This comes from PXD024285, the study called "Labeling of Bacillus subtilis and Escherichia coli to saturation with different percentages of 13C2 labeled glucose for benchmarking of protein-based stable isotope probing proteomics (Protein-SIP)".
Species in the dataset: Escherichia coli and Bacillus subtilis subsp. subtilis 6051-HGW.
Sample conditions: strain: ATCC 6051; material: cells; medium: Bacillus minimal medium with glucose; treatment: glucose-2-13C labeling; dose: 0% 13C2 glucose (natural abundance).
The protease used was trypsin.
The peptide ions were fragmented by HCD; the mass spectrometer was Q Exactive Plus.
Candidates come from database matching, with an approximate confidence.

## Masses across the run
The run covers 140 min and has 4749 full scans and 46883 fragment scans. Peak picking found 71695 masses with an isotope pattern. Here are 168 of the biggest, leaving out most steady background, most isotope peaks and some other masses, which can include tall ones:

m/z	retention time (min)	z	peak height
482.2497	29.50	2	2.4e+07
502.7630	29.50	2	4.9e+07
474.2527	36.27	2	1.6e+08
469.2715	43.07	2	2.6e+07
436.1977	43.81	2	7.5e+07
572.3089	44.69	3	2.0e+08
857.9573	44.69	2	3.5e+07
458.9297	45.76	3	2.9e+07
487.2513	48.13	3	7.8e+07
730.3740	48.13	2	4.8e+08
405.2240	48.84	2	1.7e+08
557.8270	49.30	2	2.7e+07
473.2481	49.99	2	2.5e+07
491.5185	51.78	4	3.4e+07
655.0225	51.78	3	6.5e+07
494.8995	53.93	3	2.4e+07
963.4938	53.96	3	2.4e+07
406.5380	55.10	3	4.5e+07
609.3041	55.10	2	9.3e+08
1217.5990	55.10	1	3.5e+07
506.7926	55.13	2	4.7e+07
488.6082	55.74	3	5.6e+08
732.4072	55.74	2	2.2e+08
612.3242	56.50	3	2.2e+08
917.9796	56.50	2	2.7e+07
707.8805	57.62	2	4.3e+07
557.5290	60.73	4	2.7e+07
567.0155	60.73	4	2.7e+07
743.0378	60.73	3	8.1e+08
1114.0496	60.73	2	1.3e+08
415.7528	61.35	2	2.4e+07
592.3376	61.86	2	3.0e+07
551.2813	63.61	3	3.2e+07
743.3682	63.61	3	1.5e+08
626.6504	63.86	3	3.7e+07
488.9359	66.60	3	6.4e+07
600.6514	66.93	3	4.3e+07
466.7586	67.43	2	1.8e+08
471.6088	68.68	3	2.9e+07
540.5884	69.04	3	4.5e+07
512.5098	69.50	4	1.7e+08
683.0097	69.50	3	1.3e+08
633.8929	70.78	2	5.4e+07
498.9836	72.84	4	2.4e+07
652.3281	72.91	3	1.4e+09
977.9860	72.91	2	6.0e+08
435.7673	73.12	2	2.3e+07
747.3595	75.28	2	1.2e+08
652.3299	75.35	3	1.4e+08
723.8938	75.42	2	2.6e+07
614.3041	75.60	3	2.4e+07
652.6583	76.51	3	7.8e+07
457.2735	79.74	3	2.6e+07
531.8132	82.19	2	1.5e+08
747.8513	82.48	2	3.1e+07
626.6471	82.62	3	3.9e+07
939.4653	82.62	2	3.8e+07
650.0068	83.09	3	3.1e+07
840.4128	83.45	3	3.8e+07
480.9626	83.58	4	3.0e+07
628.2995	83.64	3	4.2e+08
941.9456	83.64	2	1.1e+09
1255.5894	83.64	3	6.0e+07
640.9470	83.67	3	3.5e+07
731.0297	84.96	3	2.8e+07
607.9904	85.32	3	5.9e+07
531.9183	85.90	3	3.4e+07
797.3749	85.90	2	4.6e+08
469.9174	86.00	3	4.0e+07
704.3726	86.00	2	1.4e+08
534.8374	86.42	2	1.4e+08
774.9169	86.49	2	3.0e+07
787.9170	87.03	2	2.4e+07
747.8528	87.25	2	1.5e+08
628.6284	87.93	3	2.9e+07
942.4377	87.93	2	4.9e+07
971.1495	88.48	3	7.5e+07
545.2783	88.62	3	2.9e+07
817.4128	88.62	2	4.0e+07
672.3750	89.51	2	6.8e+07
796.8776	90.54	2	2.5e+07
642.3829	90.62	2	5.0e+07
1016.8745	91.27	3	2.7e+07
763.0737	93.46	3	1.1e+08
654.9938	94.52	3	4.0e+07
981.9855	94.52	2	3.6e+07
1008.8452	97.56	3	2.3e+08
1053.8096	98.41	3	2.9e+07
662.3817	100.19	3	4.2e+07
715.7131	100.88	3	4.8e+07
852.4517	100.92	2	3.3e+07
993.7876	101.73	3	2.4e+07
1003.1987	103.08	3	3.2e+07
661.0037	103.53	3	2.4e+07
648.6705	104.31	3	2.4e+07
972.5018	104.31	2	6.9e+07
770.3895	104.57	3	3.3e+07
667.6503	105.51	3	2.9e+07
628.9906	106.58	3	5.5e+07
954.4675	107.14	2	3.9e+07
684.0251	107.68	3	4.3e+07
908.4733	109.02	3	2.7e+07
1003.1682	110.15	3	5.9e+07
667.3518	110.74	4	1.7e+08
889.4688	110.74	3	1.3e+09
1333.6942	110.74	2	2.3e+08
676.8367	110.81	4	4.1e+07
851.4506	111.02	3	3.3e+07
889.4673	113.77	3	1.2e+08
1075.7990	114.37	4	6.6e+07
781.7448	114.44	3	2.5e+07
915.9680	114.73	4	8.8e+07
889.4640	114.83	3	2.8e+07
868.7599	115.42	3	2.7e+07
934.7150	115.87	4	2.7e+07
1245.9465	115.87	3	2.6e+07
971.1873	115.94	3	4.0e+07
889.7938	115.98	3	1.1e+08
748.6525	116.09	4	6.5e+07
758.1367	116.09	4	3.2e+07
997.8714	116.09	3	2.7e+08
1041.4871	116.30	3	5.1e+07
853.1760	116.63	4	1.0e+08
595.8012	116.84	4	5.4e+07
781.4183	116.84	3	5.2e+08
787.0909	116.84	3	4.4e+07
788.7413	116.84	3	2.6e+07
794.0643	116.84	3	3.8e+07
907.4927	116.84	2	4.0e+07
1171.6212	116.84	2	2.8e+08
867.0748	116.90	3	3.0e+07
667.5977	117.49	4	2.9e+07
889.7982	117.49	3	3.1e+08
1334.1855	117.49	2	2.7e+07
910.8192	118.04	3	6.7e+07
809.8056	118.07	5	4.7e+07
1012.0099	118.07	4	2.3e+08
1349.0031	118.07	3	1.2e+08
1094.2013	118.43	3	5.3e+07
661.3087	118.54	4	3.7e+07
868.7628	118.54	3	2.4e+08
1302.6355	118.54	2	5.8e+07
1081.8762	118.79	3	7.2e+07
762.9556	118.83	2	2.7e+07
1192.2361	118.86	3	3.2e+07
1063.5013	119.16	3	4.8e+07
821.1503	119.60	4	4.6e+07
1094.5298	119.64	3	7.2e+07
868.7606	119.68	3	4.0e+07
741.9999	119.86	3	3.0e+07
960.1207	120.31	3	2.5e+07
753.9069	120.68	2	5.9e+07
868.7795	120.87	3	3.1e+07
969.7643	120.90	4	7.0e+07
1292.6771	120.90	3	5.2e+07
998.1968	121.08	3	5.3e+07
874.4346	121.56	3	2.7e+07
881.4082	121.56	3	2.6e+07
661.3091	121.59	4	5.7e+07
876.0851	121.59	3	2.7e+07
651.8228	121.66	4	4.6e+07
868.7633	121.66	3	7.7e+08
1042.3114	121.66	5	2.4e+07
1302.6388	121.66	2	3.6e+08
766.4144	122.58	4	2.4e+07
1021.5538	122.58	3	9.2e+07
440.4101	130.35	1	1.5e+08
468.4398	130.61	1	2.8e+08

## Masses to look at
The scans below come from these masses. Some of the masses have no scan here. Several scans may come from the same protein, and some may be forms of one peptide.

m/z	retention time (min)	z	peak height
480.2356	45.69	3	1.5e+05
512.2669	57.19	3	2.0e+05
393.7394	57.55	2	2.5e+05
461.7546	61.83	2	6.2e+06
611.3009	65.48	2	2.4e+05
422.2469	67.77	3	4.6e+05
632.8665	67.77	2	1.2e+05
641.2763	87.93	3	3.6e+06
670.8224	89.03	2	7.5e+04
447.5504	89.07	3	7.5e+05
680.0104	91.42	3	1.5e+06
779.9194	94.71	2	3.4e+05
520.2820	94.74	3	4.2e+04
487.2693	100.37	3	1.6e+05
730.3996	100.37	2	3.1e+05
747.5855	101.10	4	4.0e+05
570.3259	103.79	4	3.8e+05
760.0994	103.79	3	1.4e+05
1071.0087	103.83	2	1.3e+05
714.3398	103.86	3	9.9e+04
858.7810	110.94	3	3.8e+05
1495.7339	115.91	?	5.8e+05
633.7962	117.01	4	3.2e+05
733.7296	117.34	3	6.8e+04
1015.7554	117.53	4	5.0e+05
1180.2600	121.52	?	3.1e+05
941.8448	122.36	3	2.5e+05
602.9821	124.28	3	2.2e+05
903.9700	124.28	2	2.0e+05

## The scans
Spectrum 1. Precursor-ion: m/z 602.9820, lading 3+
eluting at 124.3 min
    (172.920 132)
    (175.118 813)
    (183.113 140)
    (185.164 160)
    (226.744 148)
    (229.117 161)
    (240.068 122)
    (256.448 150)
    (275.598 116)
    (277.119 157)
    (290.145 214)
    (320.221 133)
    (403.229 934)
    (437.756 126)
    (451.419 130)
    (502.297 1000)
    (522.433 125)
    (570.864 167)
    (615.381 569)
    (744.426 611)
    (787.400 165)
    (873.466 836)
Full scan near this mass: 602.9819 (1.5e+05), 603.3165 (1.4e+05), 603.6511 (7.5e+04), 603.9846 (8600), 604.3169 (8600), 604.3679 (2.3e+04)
Rank 1: LDSLMNLFEELVIDR, probability 99%
Protein: Chemotaxis protein CheA (cheA, P29072)
Matched peaks: 175.12 = y1, 229.12 = b2, 277.12 = int. FE, 290.15 = y2, 403.23 = y3, 502.30 = y4, 615.38 = y5, 744.43 = y6, 787.40 = b7, 873.47 = y7

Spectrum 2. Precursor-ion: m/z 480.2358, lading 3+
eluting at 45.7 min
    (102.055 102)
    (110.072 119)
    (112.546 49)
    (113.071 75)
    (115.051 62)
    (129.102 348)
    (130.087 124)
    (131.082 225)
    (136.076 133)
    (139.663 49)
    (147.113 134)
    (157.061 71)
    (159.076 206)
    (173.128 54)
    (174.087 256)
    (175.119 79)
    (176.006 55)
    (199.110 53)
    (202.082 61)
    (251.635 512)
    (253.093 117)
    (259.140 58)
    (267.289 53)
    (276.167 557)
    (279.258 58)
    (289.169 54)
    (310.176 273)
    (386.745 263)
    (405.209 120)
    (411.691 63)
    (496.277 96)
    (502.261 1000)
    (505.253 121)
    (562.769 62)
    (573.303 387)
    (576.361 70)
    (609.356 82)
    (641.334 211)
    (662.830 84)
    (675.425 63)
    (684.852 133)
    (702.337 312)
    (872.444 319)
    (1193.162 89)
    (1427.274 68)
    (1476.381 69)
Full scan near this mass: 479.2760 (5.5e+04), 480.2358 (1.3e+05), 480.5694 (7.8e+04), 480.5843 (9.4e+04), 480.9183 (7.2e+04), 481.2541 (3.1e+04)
Rank 1: NSIDHGIEAPETR, probability 99%
Protein: Chemotaxis protein CheA (cheA, P29072)
Matched peaks: 102.06 = imm. E, 110.07 = imm. H, 174.09 = a2, 175.12 = y1, 202.08 = b2, 251.64 = y4 2+, 253.09 = int. DH, 259.14 = y2-NH3, 276.17 = y2, 405.21 = y3, 502.26 = y4, 505.25 = y9 2+, 562.77 = y10 2+, 573.30 = y5, 662.83 = y12 2+, 702.34 = y6, 872.44 = y8

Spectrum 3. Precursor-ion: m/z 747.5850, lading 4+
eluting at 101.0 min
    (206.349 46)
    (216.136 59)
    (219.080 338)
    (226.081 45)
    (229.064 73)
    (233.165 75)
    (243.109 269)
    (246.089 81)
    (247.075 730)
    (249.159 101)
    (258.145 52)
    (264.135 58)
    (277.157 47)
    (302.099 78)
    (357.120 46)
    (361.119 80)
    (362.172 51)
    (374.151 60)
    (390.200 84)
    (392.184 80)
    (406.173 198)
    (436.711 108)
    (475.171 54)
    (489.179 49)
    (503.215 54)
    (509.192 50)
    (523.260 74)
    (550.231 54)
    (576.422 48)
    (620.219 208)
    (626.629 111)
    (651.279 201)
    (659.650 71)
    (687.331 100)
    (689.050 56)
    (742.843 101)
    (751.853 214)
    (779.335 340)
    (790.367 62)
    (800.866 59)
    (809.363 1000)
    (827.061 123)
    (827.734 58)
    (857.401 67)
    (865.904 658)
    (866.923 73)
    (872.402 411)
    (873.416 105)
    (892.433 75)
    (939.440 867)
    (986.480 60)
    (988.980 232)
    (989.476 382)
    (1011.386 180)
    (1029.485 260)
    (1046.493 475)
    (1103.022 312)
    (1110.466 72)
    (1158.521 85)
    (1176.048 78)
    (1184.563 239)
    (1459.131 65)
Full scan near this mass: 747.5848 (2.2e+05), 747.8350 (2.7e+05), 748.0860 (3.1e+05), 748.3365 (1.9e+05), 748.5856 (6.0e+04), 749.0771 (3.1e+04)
Rank 1: MDMNQYLDVFIDESKEHLQTC[Carbamidomethyl]NEK, probability 99%
Protein: Chemotaxis protein CheA (cheA, P29072)
Matched peaks: 216.14 = int. SK, 219.08 = a2, 229.06 = b2-H2O, 243.11 = int. NQ, 246.09 = int. MN, 247.08 = b2, 249.16 = int. YL-CO, 258.15 = y2-H2O, 277.16 = int. YL, 361.12 = int. DMN, 362.17 = int. DVF, 374.15 = int. MNQ, 390.20 = y3, 392.18 = int. YLD, 406.17 = int. NQY, 489.18 = int. DMNQ, 550.23 = y4, 620.22 = b5, 626.63 = y15 3+, 651.28 = y5, 659.65 = y16 3+, 687.33 = y11 2+, 742.84 = y12-H2O 2+, 751.85 = y12 2+, 779.34 = y6, 809.36 = y13 2+, 857.40 = y14-NH3 2+, 865.90 = y14 2+, 892.43 = y7, 939.44 = y15 2+, 988.98 = y16 2+, 989.48 = y16 2+ iso1, 1011.39 = b8, 1029.49 = y8, 1046.49 = y17 2+, 1103.02 = y18 2+, 1110.47 = b9, 1158.52 = y9, 1176.05 = y19-NH3 2+, 1184.56 = y19 2+

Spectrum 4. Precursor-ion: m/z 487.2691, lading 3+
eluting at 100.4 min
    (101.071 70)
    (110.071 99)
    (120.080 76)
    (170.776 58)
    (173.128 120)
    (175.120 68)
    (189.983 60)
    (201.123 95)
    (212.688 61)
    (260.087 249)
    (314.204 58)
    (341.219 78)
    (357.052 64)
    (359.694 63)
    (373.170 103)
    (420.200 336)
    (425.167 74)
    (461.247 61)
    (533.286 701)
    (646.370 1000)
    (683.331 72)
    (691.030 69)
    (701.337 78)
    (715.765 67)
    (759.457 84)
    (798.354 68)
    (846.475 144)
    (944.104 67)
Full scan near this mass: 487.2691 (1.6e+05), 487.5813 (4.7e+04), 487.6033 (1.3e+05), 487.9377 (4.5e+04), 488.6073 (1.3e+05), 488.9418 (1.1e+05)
Rank 1: ISGDLQSIILNMR, probability 99%
Protein: Chemotaxis protein CheA (cheA, P29072)
Matched peaks: 101.07 = imm. Q, 173.13 = a2, 175.12 = y1, 201.12 = b2, 260.09 = int. SGD, 314.20 = int. SII, 341.22 = int. ILN, 373.17 = b4, 420.20 = y3, 533.29 = y4, 646.37 = y5, 683.33 = b7-H2O, 701.34 = b7, 759.46 = y6, 846.48 = y7

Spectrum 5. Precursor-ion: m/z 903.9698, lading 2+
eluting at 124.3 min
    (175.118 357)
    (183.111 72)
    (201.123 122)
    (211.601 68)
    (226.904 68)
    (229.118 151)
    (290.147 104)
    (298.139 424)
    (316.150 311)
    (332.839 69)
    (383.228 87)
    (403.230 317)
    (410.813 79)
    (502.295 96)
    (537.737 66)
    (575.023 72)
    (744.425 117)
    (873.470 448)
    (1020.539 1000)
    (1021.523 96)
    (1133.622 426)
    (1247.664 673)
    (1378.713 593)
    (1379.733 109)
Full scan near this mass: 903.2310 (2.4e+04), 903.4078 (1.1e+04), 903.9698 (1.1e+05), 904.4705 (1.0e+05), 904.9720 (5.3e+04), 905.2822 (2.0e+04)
The same neutral mass as scan 1, at another charge and at about the same time. Shared peaks include that scan's b2, y1, y2, y3, y4, y6 and y7.
Rank 1: LDSLMNLFEELVIDR, probability 99%
Protein: Chemotaxis protein CheA (cheA, P29072)
Matched peaks: 175.12 = y1, 201.12 = a2, 229.12 = b2, 290.15 = y2, 298.14 = b3-H2O, 316.15 = b3, 403.23 = y3, 502.30 = y4, 744.43 = y6, 873.47 = y7, 1020.54 = y8, 1133.62 = y9, 1247.66 = y10, 1378.71 = y11

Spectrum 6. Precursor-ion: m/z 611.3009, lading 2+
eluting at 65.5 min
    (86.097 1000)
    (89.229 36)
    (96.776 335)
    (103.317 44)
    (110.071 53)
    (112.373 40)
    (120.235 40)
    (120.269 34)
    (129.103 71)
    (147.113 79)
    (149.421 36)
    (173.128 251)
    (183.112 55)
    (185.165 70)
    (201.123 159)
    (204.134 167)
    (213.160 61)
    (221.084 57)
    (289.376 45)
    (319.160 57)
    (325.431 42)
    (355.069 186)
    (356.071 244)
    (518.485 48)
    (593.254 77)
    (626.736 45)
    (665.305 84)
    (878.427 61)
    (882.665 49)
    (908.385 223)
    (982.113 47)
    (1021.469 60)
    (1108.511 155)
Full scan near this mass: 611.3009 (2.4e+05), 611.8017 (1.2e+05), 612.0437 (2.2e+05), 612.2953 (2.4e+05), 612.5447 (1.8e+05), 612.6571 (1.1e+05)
Rank 1: ISLNENC[Carbamidomethyl]MLK, probability 99%
Protein: Chemotaxis protein CheA (cheA, P29072)
Matched peaks: 86.10 = imm. L/I, 129.10 = y1-H2O, 147.11 = y1, 173.13 = a2, 183.11 = b2-H2O, 201.12 = b2, 665.31 = y5, 908.39 = y7, 1021.47 = y8, 1108.51 = y9

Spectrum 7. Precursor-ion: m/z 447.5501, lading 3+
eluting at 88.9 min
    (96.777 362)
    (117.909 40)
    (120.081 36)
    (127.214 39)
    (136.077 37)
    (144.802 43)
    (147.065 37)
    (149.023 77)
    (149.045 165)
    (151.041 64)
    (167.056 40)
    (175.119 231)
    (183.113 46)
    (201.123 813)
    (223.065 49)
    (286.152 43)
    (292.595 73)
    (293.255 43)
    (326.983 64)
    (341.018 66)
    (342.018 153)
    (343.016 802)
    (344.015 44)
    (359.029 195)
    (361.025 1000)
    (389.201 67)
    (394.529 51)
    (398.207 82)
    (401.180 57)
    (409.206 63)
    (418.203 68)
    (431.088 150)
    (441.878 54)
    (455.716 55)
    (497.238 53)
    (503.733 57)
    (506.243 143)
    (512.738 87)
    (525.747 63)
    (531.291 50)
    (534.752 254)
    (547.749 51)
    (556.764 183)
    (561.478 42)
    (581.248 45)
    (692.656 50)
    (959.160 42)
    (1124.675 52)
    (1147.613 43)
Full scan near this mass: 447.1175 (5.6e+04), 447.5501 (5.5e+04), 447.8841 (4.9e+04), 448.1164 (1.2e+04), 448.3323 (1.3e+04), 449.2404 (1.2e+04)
Rank 1: DLTTDLIINER and a calcium ion in place of two protons (+37.947 Da), position not fixed by the fragments, probability 90%
Protein: Large ribosomal subunit protein bL17 (rplQ, P20277)
Matched peaks: 175.12 = y1, 201.12 = a2, 286.15 = y2-H2O, 401.18 = y3-NH3, 409.21 = y10 3+, 418.20 = y3, 441.88 = parent-NH3 3+, 455.72 = y7 2+, 497.24 = y8-H2O 2+, 506.24 = y8 2+, 531.29 = y4, 556.76 = y9 2+

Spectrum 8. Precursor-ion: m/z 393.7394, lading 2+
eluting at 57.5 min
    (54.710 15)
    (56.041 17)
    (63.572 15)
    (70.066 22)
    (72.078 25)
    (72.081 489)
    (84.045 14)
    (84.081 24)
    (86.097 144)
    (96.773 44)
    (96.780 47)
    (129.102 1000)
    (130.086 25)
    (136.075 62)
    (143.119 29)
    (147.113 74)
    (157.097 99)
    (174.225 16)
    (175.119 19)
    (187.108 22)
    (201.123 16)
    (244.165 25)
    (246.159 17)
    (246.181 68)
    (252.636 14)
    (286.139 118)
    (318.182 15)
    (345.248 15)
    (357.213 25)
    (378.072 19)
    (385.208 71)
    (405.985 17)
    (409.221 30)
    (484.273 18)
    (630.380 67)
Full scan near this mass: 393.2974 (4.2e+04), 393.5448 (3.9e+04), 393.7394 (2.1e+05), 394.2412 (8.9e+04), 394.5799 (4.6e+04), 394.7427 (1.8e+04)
Rank 1: GVGLDVVK, probability 50%
Protein: Chemotaxis protein CheA (cheA, P29072), if the peptide is right
Matched peaks: 72.08 = imm. V, 84.08 = imm. K-NH3, 86.10 = imm. L/I, 129.10 = a2, 130.09 = y1-NH3, 147.11 = y1, 157.10 = b2, 246.18 = y2, 286.14 = int. GLD, 345.25 = y3, 385.21 = int. VGLD, 630.38 = y6

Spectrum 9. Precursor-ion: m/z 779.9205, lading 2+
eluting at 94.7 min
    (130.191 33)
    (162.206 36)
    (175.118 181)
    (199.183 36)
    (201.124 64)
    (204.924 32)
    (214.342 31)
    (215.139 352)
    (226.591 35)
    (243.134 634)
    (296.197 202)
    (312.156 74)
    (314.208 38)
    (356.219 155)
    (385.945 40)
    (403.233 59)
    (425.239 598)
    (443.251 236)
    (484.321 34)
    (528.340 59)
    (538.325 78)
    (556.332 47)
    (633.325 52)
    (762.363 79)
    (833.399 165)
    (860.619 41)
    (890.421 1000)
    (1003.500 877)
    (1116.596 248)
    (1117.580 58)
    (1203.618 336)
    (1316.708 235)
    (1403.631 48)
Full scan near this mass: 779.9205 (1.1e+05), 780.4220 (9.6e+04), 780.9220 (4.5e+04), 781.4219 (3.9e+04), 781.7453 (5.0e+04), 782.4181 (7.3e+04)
Rank 1: IELSIIGAETELDR, probability 99%
Protein: Chemotaxis protein CheA (cheA, P29072)
Matched peaks: 175.12 = y1, 201.12 = int. LS, 215.14 = a2, 243.13 = b2, 296.20 = int. LSI-H2O, 314.21 = int. LSI, 356.22 = b3, 403.23 = y3, 425.24 = b4-H2O, 443.25 = b4, 528.34 = a5, 538.33 = b5-H2O, 556.33 = b5, 633.33 = y5, 762.36 = y6, 833.40 = y7, 890.42 = y8, 1003.50 = y9, 1116.60 = y10, 1203.62 = y11, 1316.71 = y12

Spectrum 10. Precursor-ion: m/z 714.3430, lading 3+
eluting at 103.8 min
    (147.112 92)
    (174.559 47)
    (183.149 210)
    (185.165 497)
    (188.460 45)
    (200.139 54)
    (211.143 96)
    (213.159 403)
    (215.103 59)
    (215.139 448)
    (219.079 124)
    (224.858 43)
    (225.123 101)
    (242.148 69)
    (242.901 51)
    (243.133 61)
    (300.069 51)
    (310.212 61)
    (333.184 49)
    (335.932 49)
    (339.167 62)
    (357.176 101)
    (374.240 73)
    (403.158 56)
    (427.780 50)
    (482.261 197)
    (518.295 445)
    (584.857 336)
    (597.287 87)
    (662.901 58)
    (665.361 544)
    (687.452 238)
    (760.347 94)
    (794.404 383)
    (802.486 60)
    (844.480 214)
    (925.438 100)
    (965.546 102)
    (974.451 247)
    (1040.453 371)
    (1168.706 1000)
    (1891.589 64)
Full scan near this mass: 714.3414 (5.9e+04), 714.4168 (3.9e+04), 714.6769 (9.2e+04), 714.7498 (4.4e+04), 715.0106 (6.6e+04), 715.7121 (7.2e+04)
Rank 1: EIPIVGDDYVDMEFGSGAVK, probability 90%
Protein: Valine--tRNA ligase (valS, Q05873)
Matched peaks: 147.11 = y1, 215.14 = a2, 225.12 = b2-H2O, 243.13 = b2, 310.21 = int. PIV, 333.18 = y7 2+, 374.24 = y4, 482.26 = int. PIVGD, 518.30 = y6, 597.29 = int. PIVGDD, 665.36 = y7, 794.40 = y8, 925.44 = y9

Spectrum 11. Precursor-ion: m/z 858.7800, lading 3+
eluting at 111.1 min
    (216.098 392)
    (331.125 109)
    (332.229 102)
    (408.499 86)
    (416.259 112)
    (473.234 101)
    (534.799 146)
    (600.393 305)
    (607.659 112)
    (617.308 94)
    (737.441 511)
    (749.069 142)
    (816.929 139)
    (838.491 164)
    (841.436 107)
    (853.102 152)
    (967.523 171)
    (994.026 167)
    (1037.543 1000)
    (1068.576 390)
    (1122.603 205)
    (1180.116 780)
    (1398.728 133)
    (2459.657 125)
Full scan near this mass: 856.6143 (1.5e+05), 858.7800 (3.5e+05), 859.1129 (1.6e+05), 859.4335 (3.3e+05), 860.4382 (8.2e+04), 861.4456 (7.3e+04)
Rank 1: GGTLRENLGLGIPQHQSVLHSSHH, probability 60%
Protein: N-acetyl-S-alkylcysteine sulfoxide monooxygenase (cmoJ, O34974), if the peptide is right
Matched peaks: 216.10 = b3, 534.80 = b11 2+, 853.10 = parent-NH3 3+, 1068.58 = b11, 1180.12 = y21 2+

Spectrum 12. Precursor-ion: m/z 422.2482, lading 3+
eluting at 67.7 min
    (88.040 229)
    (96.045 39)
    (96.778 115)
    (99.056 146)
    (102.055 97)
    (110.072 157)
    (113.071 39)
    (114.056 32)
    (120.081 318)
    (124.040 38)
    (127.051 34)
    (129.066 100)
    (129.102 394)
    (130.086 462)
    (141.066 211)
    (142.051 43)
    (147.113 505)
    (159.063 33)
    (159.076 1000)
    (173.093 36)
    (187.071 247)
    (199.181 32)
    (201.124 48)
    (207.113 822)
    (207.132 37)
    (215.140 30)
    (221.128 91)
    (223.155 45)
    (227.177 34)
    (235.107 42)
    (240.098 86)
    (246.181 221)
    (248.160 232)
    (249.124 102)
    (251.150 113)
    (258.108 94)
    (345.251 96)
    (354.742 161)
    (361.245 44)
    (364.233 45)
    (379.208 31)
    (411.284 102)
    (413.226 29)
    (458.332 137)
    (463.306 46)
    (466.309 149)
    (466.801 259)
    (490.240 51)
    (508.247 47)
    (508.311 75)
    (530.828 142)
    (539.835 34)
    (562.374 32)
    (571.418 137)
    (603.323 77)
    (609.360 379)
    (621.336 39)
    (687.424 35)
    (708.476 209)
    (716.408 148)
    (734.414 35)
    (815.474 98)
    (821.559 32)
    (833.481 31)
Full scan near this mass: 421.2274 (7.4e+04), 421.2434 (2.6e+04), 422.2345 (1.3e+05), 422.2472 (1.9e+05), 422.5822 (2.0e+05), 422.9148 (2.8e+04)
Rank 1: DAEQLHIIVVK, probability 99%
Protein: Chemotaxis protein CheA (cheA, P29072)
Matched peaks: 88.04 = a1, 102.06 = imm. E, 110.07 = imm. H, 129.10 = y1-H2O, 130.09 = y1-NH3, 147.11 = y1, 159.08 = a2, 187.07 = b2, 199.18 = int. II-CO, 223.16 = int. LH-CO, 227.18 = int. II, 240.10 = int. EQ-H2O, 246.18 = y2, 251.15 = int. LH, 258.11 = int. EQ, 345.25 = y3, 354.74 = y6 2+, 364.23 = int. LHI, 379.21 = int. QLH, 411.28 = y7 2+, 458.33 = y4, 463.31 = int. HIIV, 466.80 = y8-NH3 2+, 508.25 = int. EQLH, 530.83 = y9-H2O 2+, 539.84 = y9 2+, 571.42 = y5, 708.48 = y6, 821.56 = y7

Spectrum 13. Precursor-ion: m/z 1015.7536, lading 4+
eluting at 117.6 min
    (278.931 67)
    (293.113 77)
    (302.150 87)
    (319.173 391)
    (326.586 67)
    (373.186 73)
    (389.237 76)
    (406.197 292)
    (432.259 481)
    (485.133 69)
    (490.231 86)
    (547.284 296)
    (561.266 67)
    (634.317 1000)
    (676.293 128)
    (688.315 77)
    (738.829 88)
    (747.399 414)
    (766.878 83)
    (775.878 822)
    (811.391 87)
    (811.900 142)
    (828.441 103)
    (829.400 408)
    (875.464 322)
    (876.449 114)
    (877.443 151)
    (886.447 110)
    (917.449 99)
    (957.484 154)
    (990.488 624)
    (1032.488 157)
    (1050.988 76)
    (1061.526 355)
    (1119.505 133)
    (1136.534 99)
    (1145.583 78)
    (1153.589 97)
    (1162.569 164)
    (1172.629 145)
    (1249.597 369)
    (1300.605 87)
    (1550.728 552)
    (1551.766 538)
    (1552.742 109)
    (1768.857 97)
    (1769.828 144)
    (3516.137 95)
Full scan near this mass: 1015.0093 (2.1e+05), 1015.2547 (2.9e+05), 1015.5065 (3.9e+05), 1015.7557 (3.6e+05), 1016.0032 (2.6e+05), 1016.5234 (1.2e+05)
Rank 1: GVITEKEAETLEDNQIYELIFAPGFSTADQISDISGR at M+3, probability 55% or GVITEKEAETLEDN[Deamidated]QIYELIFAPGFSTADQISDISGR at M+2, probability 25% or GVITEKEAETLEDNQ[Deamidated]IYELIFAPGFSTADQISDISGR at M+2, probability 5%
The 1 Da shift has two readings: isotope or deamidation.
Protein: Chemotaxis protein CheA (cheA, P29072)
Matched peaks for the leading candidate: 293.11 = int. YE, 302.15 = y3-NH3, 319.17 = y3, 373.19 = int. FAPG, 406.20 = int. IYE, 432.26 = y4, 490.23 = int. PGFST, 547.28 = y5, 561.27 = int. PGFSTA, 634.32 = y6, 747.40 = y7, 766.88 = y15-H2O 2+, 775.88 = y15 2+, 811.39 = y16 2+, 828.44 = b8, 829.40 = b15 2+, 875.46 = y8, 877.44 = b16-NH3 2+, 957.48 = b9, 990.49 = y9, 1061.53 = y10, 1162.57 = y11, 1249.60 = y12, 1550.73 = y15, 1768.86 = y17

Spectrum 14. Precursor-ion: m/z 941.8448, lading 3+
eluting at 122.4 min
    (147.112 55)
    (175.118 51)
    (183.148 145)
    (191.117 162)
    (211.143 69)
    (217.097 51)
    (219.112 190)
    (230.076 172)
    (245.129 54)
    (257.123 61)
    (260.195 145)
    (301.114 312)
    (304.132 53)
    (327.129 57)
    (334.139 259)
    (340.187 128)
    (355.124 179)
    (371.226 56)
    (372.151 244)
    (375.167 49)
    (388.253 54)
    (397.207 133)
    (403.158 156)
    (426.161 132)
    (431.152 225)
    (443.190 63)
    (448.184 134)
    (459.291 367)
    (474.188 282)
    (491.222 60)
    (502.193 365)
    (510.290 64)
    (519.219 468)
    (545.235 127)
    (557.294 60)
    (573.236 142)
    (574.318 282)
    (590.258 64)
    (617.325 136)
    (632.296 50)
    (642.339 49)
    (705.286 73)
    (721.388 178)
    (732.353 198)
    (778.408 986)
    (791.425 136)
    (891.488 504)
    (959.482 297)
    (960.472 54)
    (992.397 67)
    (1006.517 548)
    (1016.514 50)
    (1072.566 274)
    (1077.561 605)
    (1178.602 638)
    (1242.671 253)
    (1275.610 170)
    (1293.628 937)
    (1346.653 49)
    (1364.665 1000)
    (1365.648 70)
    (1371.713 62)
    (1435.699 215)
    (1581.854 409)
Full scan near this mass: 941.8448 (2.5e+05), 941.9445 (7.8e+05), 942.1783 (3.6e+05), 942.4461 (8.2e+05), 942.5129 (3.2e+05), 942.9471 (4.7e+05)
Rank 1: AMTAVVSGAEVILPLEGLINIDEEIAR, probability 90%
Protein: Valine--tRNA ligase (valS, Q05873)
Matched peaks: 175.12 = y1, 304.13 = b3, 375.17 = b4, 617.33 = y5, 642.34 = b7-H2O, 732.35 = y6, 791.43 = y14 2+, 959.48 = y8, 1016.51 = b11, 1072.57 = y9, 1242.67 = b13, 1371.71 = y12, 1581.85 = b16
Likely also present: FADNAADTADIGFDAQLK, charge 2, m/z 941.94; its peaks: 147.11 = y1, 219.11 = b2, 260.20 = y2, 334.14 = b3, 388.25 = y3, 448.18 = b4, 459.29 = y4, 519.22 = b5, 574.32 = y5, 590.26 = b6, 705.29 = b7, 721.39 = y6, 778.41 = y7, 891.49 = y8, 992.40 = b10, 1006.52 = y9, 1077.56 = y10, 1178.60 = y11, 1293.63 = y12, 1364.67 = y13, 1435.70 = y14

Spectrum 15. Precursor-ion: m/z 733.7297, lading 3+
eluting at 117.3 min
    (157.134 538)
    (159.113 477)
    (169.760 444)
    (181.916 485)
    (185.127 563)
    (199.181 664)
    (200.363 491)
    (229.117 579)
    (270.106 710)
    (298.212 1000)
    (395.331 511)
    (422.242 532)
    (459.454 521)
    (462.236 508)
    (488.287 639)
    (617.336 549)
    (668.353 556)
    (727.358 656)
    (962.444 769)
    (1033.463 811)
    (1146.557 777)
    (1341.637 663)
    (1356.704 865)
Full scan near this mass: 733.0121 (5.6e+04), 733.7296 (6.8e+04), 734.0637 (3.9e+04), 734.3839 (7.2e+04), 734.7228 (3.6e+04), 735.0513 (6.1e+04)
Rank 1: IAIMPGIFPIIADTEEAAQAK, probability 90%
Protein: N-acetyl-S-(2-succino)cysteine monooxygenase (scmK, P54950)
Matched peaks: 157.13 = a2, 185.13 = b2, 298.21 = b3, 488.29 = y5, 617.34 = y6, 962.44 = y9, 1033.46 = y10, 1146.56 = y11, 1356.70 = y13

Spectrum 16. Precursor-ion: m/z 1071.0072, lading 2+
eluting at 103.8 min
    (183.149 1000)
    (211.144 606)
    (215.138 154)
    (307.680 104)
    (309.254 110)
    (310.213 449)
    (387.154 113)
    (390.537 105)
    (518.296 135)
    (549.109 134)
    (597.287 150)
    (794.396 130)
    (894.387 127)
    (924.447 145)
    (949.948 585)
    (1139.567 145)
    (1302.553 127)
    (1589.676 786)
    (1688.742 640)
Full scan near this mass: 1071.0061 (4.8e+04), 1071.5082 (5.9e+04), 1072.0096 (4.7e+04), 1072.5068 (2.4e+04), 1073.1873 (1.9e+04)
Rank 1: EIPIVGDDYVDMEFGSGAVK, probability 90%
Protein: Valine--tRNA ligase (valS, Q05873)
Matched peaks: 183.15 = int. IP-CO, 211.14 = int. IP, 215.14 = a2, 310.21 = int. PIV, 518.30 = y6, 597.29 = int. PIVGDD, 794.40 = y8, 949.95 = y18 2+, 1589.68 = y15, 1688.74 = y16

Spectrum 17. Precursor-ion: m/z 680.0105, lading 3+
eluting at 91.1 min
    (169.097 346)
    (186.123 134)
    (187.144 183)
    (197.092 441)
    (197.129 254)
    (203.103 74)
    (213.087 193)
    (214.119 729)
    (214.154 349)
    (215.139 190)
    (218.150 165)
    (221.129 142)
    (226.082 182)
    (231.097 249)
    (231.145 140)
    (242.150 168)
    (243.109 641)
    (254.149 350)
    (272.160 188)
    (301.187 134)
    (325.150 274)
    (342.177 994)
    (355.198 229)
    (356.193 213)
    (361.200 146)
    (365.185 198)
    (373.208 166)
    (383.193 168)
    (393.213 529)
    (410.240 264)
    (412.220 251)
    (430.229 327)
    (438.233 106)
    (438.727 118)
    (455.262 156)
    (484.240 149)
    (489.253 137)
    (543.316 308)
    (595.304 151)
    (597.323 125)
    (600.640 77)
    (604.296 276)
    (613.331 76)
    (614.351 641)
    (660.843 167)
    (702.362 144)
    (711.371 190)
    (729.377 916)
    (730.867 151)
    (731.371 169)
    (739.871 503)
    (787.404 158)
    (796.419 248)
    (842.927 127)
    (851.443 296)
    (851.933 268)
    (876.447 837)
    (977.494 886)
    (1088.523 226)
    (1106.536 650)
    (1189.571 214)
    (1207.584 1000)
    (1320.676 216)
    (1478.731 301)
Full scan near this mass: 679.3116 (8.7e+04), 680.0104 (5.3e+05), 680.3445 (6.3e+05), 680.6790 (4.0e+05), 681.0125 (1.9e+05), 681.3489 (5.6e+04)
Rank 1: unassigned

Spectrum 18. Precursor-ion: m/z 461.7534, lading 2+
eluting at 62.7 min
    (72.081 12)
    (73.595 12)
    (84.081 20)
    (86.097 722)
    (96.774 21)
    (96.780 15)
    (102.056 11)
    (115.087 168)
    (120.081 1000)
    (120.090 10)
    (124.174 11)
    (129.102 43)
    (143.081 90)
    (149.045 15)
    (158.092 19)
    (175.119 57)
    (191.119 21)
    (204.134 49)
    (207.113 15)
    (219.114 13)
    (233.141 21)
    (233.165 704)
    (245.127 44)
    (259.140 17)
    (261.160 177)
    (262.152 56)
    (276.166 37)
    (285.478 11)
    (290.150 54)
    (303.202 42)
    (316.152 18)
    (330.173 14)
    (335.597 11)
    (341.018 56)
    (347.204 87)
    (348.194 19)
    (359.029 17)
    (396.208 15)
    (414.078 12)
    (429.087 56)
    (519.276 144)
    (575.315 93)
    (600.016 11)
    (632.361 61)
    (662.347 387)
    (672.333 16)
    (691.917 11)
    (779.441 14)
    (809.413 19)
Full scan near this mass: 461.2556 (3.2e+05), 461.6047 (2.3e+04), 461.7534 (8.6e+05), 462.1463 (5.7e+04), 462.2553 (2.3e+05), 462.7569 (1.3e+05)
Rank 1: LFSDIATR, probability 99%
Protein: Large ribosomal subunit protein bL17 (rplQ, P20277)
Matched peaks: 86.10 = imm. L/I, 120.08 = imm. F, 158.09 = y1-NH3, 175.12 = y1, 233.17 = a2, 259.14 = y2-NH3, 261.16 = b2, 276.17 = y2, 316.15 = int. SDI, 347.20 = y3, 348.19 = b3, 396.21 = y7-H2O 2+, 575.32 = y5, 662.35 = y6, 809.41 = y7

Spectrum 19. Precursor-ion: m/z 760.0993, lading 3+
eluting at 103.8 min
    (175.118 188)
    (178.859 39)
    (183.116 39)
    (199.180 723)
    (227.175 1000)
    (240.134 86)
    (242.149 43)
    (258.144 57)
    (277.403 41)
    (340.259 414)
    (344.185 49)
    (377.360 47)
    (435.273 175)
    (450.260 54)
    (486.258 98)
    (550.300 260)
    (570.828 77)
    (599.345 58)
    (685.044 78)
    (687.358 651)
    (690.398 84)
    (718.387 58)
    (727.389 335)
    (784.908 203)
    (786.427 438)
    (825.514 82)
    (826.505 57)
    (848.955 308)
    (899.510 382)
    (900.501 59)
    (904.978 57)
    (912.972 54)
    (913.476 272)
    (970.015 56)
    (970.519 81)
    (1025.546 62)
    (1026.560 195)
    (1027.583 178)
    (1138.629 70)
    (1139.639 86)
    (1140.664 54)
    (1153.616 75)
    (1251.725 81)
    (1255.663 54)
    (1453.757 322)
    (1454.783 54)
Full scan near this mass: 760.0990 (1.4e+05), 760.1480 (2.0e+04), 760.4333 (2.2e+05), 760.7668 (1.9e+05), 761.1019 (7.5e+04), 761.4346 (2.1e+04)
Rank 1: LLLLEKDPTDLQLVHDIFR, probability 99%
Protein: Chemotaxis protein CheA (cheA, P29072)
Matched peaks: 175.12 = y1, 199.18 = a2, 227.18 = b2, 240.13 = int. EK-H2O, 242.15 = int. LQ, 258.14 = int. EK, 340.26 = b3, 344.19 = y5 2+, 435.27 = y3, 450.26 = y7 2+, 486.26 = int. LEKD, 550.30 = y4, 570.83 = y9 2+, 687.36 = y5, 690.40 = b12 2+, 718.39 = y12-H2O 2+, 727.39 = y12 2+, 784.91 = y13 2+, 786.43 = y6, 825.51 = b7, 848.96 = y14 2+, 899.51 = y7, 904.98 = y15-NH3 2+, 913.48 = y15 2+, 970.02 = y16 2+, 970.52 = y16 2+ iso1, 1026.56 = y17 2+, 1027.58 = y8, 1138.63 = b10, 1139.64 = parent 2+, 1140.66 = y9, 1251.73 = b11, 1255.66 = y10, 1453.76 = y12

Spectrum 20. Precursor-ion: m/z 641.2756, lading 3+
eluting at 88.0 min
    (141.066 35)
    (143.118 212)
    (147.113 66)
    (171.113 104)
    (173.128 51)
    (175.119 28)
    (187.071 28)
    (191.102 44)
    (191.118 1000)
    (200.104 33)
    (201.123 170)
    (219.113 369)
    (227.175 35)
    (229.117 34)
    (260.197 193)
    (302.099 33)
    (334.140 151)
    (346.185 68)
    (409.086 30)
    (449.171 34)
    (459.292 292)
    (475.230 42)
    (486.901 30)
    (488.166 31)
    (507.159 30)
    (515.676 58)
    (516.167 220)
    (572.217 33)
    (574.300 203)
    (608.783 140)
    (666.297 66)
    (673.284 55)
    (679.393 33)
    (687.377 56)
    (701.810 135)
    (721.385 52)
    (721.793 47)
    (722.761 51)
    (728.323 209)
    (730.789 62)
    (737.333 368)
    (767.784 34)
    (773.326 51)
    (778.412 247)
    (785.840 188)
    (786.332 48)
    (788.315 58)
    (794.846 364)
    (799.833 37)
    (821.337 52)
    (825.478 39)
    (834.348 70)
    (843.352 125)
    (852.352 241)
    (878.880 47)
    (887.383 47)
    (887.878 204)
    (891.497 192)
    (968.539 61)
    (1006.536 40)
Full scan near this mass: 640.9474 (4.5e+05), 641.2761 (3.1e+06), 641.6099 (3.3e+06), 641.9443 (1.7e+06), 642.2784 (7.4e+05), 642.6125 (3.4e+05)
Rank 1: unidentified

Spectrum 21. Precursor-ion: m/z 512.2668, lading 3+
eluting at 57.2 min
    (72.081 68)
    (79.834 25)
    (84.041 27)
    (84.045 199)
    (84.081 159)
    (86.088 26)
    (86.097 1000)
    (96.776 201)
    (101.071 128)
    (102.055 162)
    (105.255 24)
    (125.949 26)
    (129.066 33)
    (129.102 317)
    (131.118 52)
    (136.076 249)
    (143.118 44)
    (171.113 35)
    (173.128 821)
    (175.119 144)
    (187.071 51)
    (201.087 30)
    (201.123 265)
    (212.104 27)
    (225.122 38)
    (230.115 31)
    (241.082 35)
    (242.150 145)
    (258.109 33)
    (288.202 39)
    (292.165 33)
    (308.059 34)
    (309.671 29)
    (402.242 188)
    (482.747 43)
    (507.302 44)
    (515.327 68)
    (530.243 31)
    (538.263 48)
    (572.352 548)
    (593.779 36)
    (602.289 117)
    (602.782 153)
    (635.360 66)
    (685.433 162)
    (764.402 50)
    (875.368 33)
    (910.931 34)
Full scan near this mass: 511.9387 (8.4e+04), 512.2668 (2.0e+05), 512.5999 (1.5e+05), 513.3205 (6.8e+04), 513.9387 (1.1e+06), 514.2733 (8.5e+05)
Rank 1: TVIQEAEEQGFKR, probability 99%
Protein: Chemotaxis protein CheA (cheA, P29072)
Matched peaks: 72.08 = imm. V, 84.05 = imm. E-H2O, 84.08 = imm. K-NH3, 86.10 = imm. L/I, 101.07 = imm. Q, 102.06 = imm. E, 173.13 = a2, 175.12 = y1, 201.09 = int. EA, 201.12 = b2, 230.12 = int. QE-CO, 242.15 = int. IQ, 258.11 = int. QE, 309.67 = y5-NH3 2+, 482.75 = y8 2+, 507.30 = y4, 538.26 = y9-H2O 2+, 602.29 = y10-H2O 2+, 602.78 = y10-NH3 2+, 635.36 = y5, 764.40 = y6

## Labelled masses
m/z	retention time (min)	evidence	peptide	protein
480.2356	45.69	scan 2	NSIDHGIEAPETR	cheA
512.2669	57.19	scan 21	TVIQEAEEQGFKR	cheA
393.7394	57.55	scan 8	GVGLDVVK (uncertain)	cheA, if the peptide is right
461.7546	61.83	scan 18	LFSDIATR	rplQ
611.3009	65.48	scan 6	ISLNENC[Carbamidomethyl]MLK	cheA
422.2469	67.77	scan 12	DAEQLHIIVVK	cheA
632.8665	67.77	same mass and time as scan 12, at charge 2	DAEQLHIIVVK	cheA
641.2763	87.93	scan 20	unassigned	-
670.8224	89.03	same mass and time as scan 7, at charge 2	DLTTDLIINER with a calcium ion in place of two protons (+37.947 Da); the site is not settled	rplQ
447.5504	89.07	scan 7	DLTTDLIINER and a calcium ion in place of two protons (+37.947 Da), position not fixed by the fragments	rplQ
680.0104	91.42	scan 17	unassigned	-
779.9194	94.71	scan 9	IELSIIGAETELDR	cheA
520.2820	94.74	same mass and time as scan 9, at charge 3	IELSIIGAETELDR	cheA
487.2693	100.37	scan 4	ISGDLQSIILNMR	cheA
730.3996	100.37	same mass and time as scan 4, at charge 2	ISGDLQSIILNMR	cheA
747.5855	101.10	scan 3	MDMNQYLDVFIDESKEHLQTC[Carbamidomethyl]NEK	cheA
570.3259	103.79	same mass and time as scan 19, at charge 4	LLLLEKDPTDLQLVHDIFR	cheA
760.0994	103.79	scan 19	LLLLEKDPTDLQLVHDIFR	cheA
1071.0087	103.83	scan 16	EIPIVGDDYVDMEFGSGAVK	valS
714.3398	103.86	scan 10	EIPIVGDDYVDMEFGSGAVK	valS
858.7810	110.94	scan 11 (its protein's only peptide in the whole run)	GGTLRENLGLGIPQHQSVLHSSHH (uncertain)	cmoJ, if the peptide is right (rests on one peptide)
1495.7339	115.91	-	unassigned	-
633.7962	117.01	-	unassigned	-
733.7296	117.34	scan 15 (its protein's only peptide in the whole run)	IAIMPGIFPIIADTEEAAQAK	scmK (rests on one peptide)
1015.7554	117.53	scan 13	GVITEKEAETLEDNQIYELIFAPGFSTADQISDISGR at M+3 (uncertain)	cheA
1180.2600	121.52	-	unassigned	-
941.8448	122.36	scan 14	AMTAVVSGAEVILPLEGLINIDEEIAR	valS
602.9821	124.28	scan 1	LDSLMNLFEELVIDR	cheA
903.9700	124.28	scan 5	LDSLMNLFEELVIDR	cheA

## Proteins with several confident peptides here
- Scans 1, 2, 3, 4, 5, 6, 9, 12, 13, 19 and 21: 10 peptides of Chemotaxis protein CheA (cheA, P29072). These scans cover residues 1-43, 153-165, 170-179, 302-316, 341-353, 379-392, 408-420, 466-502 and 606-616 of its 672 residues. Scan 8 may belong here too.
- Scans 7 and 18: 2 peptides of Large ribosomal subunit protein bL17 (rplQ, P20277). These scans cover residues 19-29 and 83-90 of its 120 residues.
- Scans 10, 14 and 16: 2 peptides of Valine--tRNA ligase (valS, Q05873). These scans cover residues 258-277 and 795-821 of its 880 residues.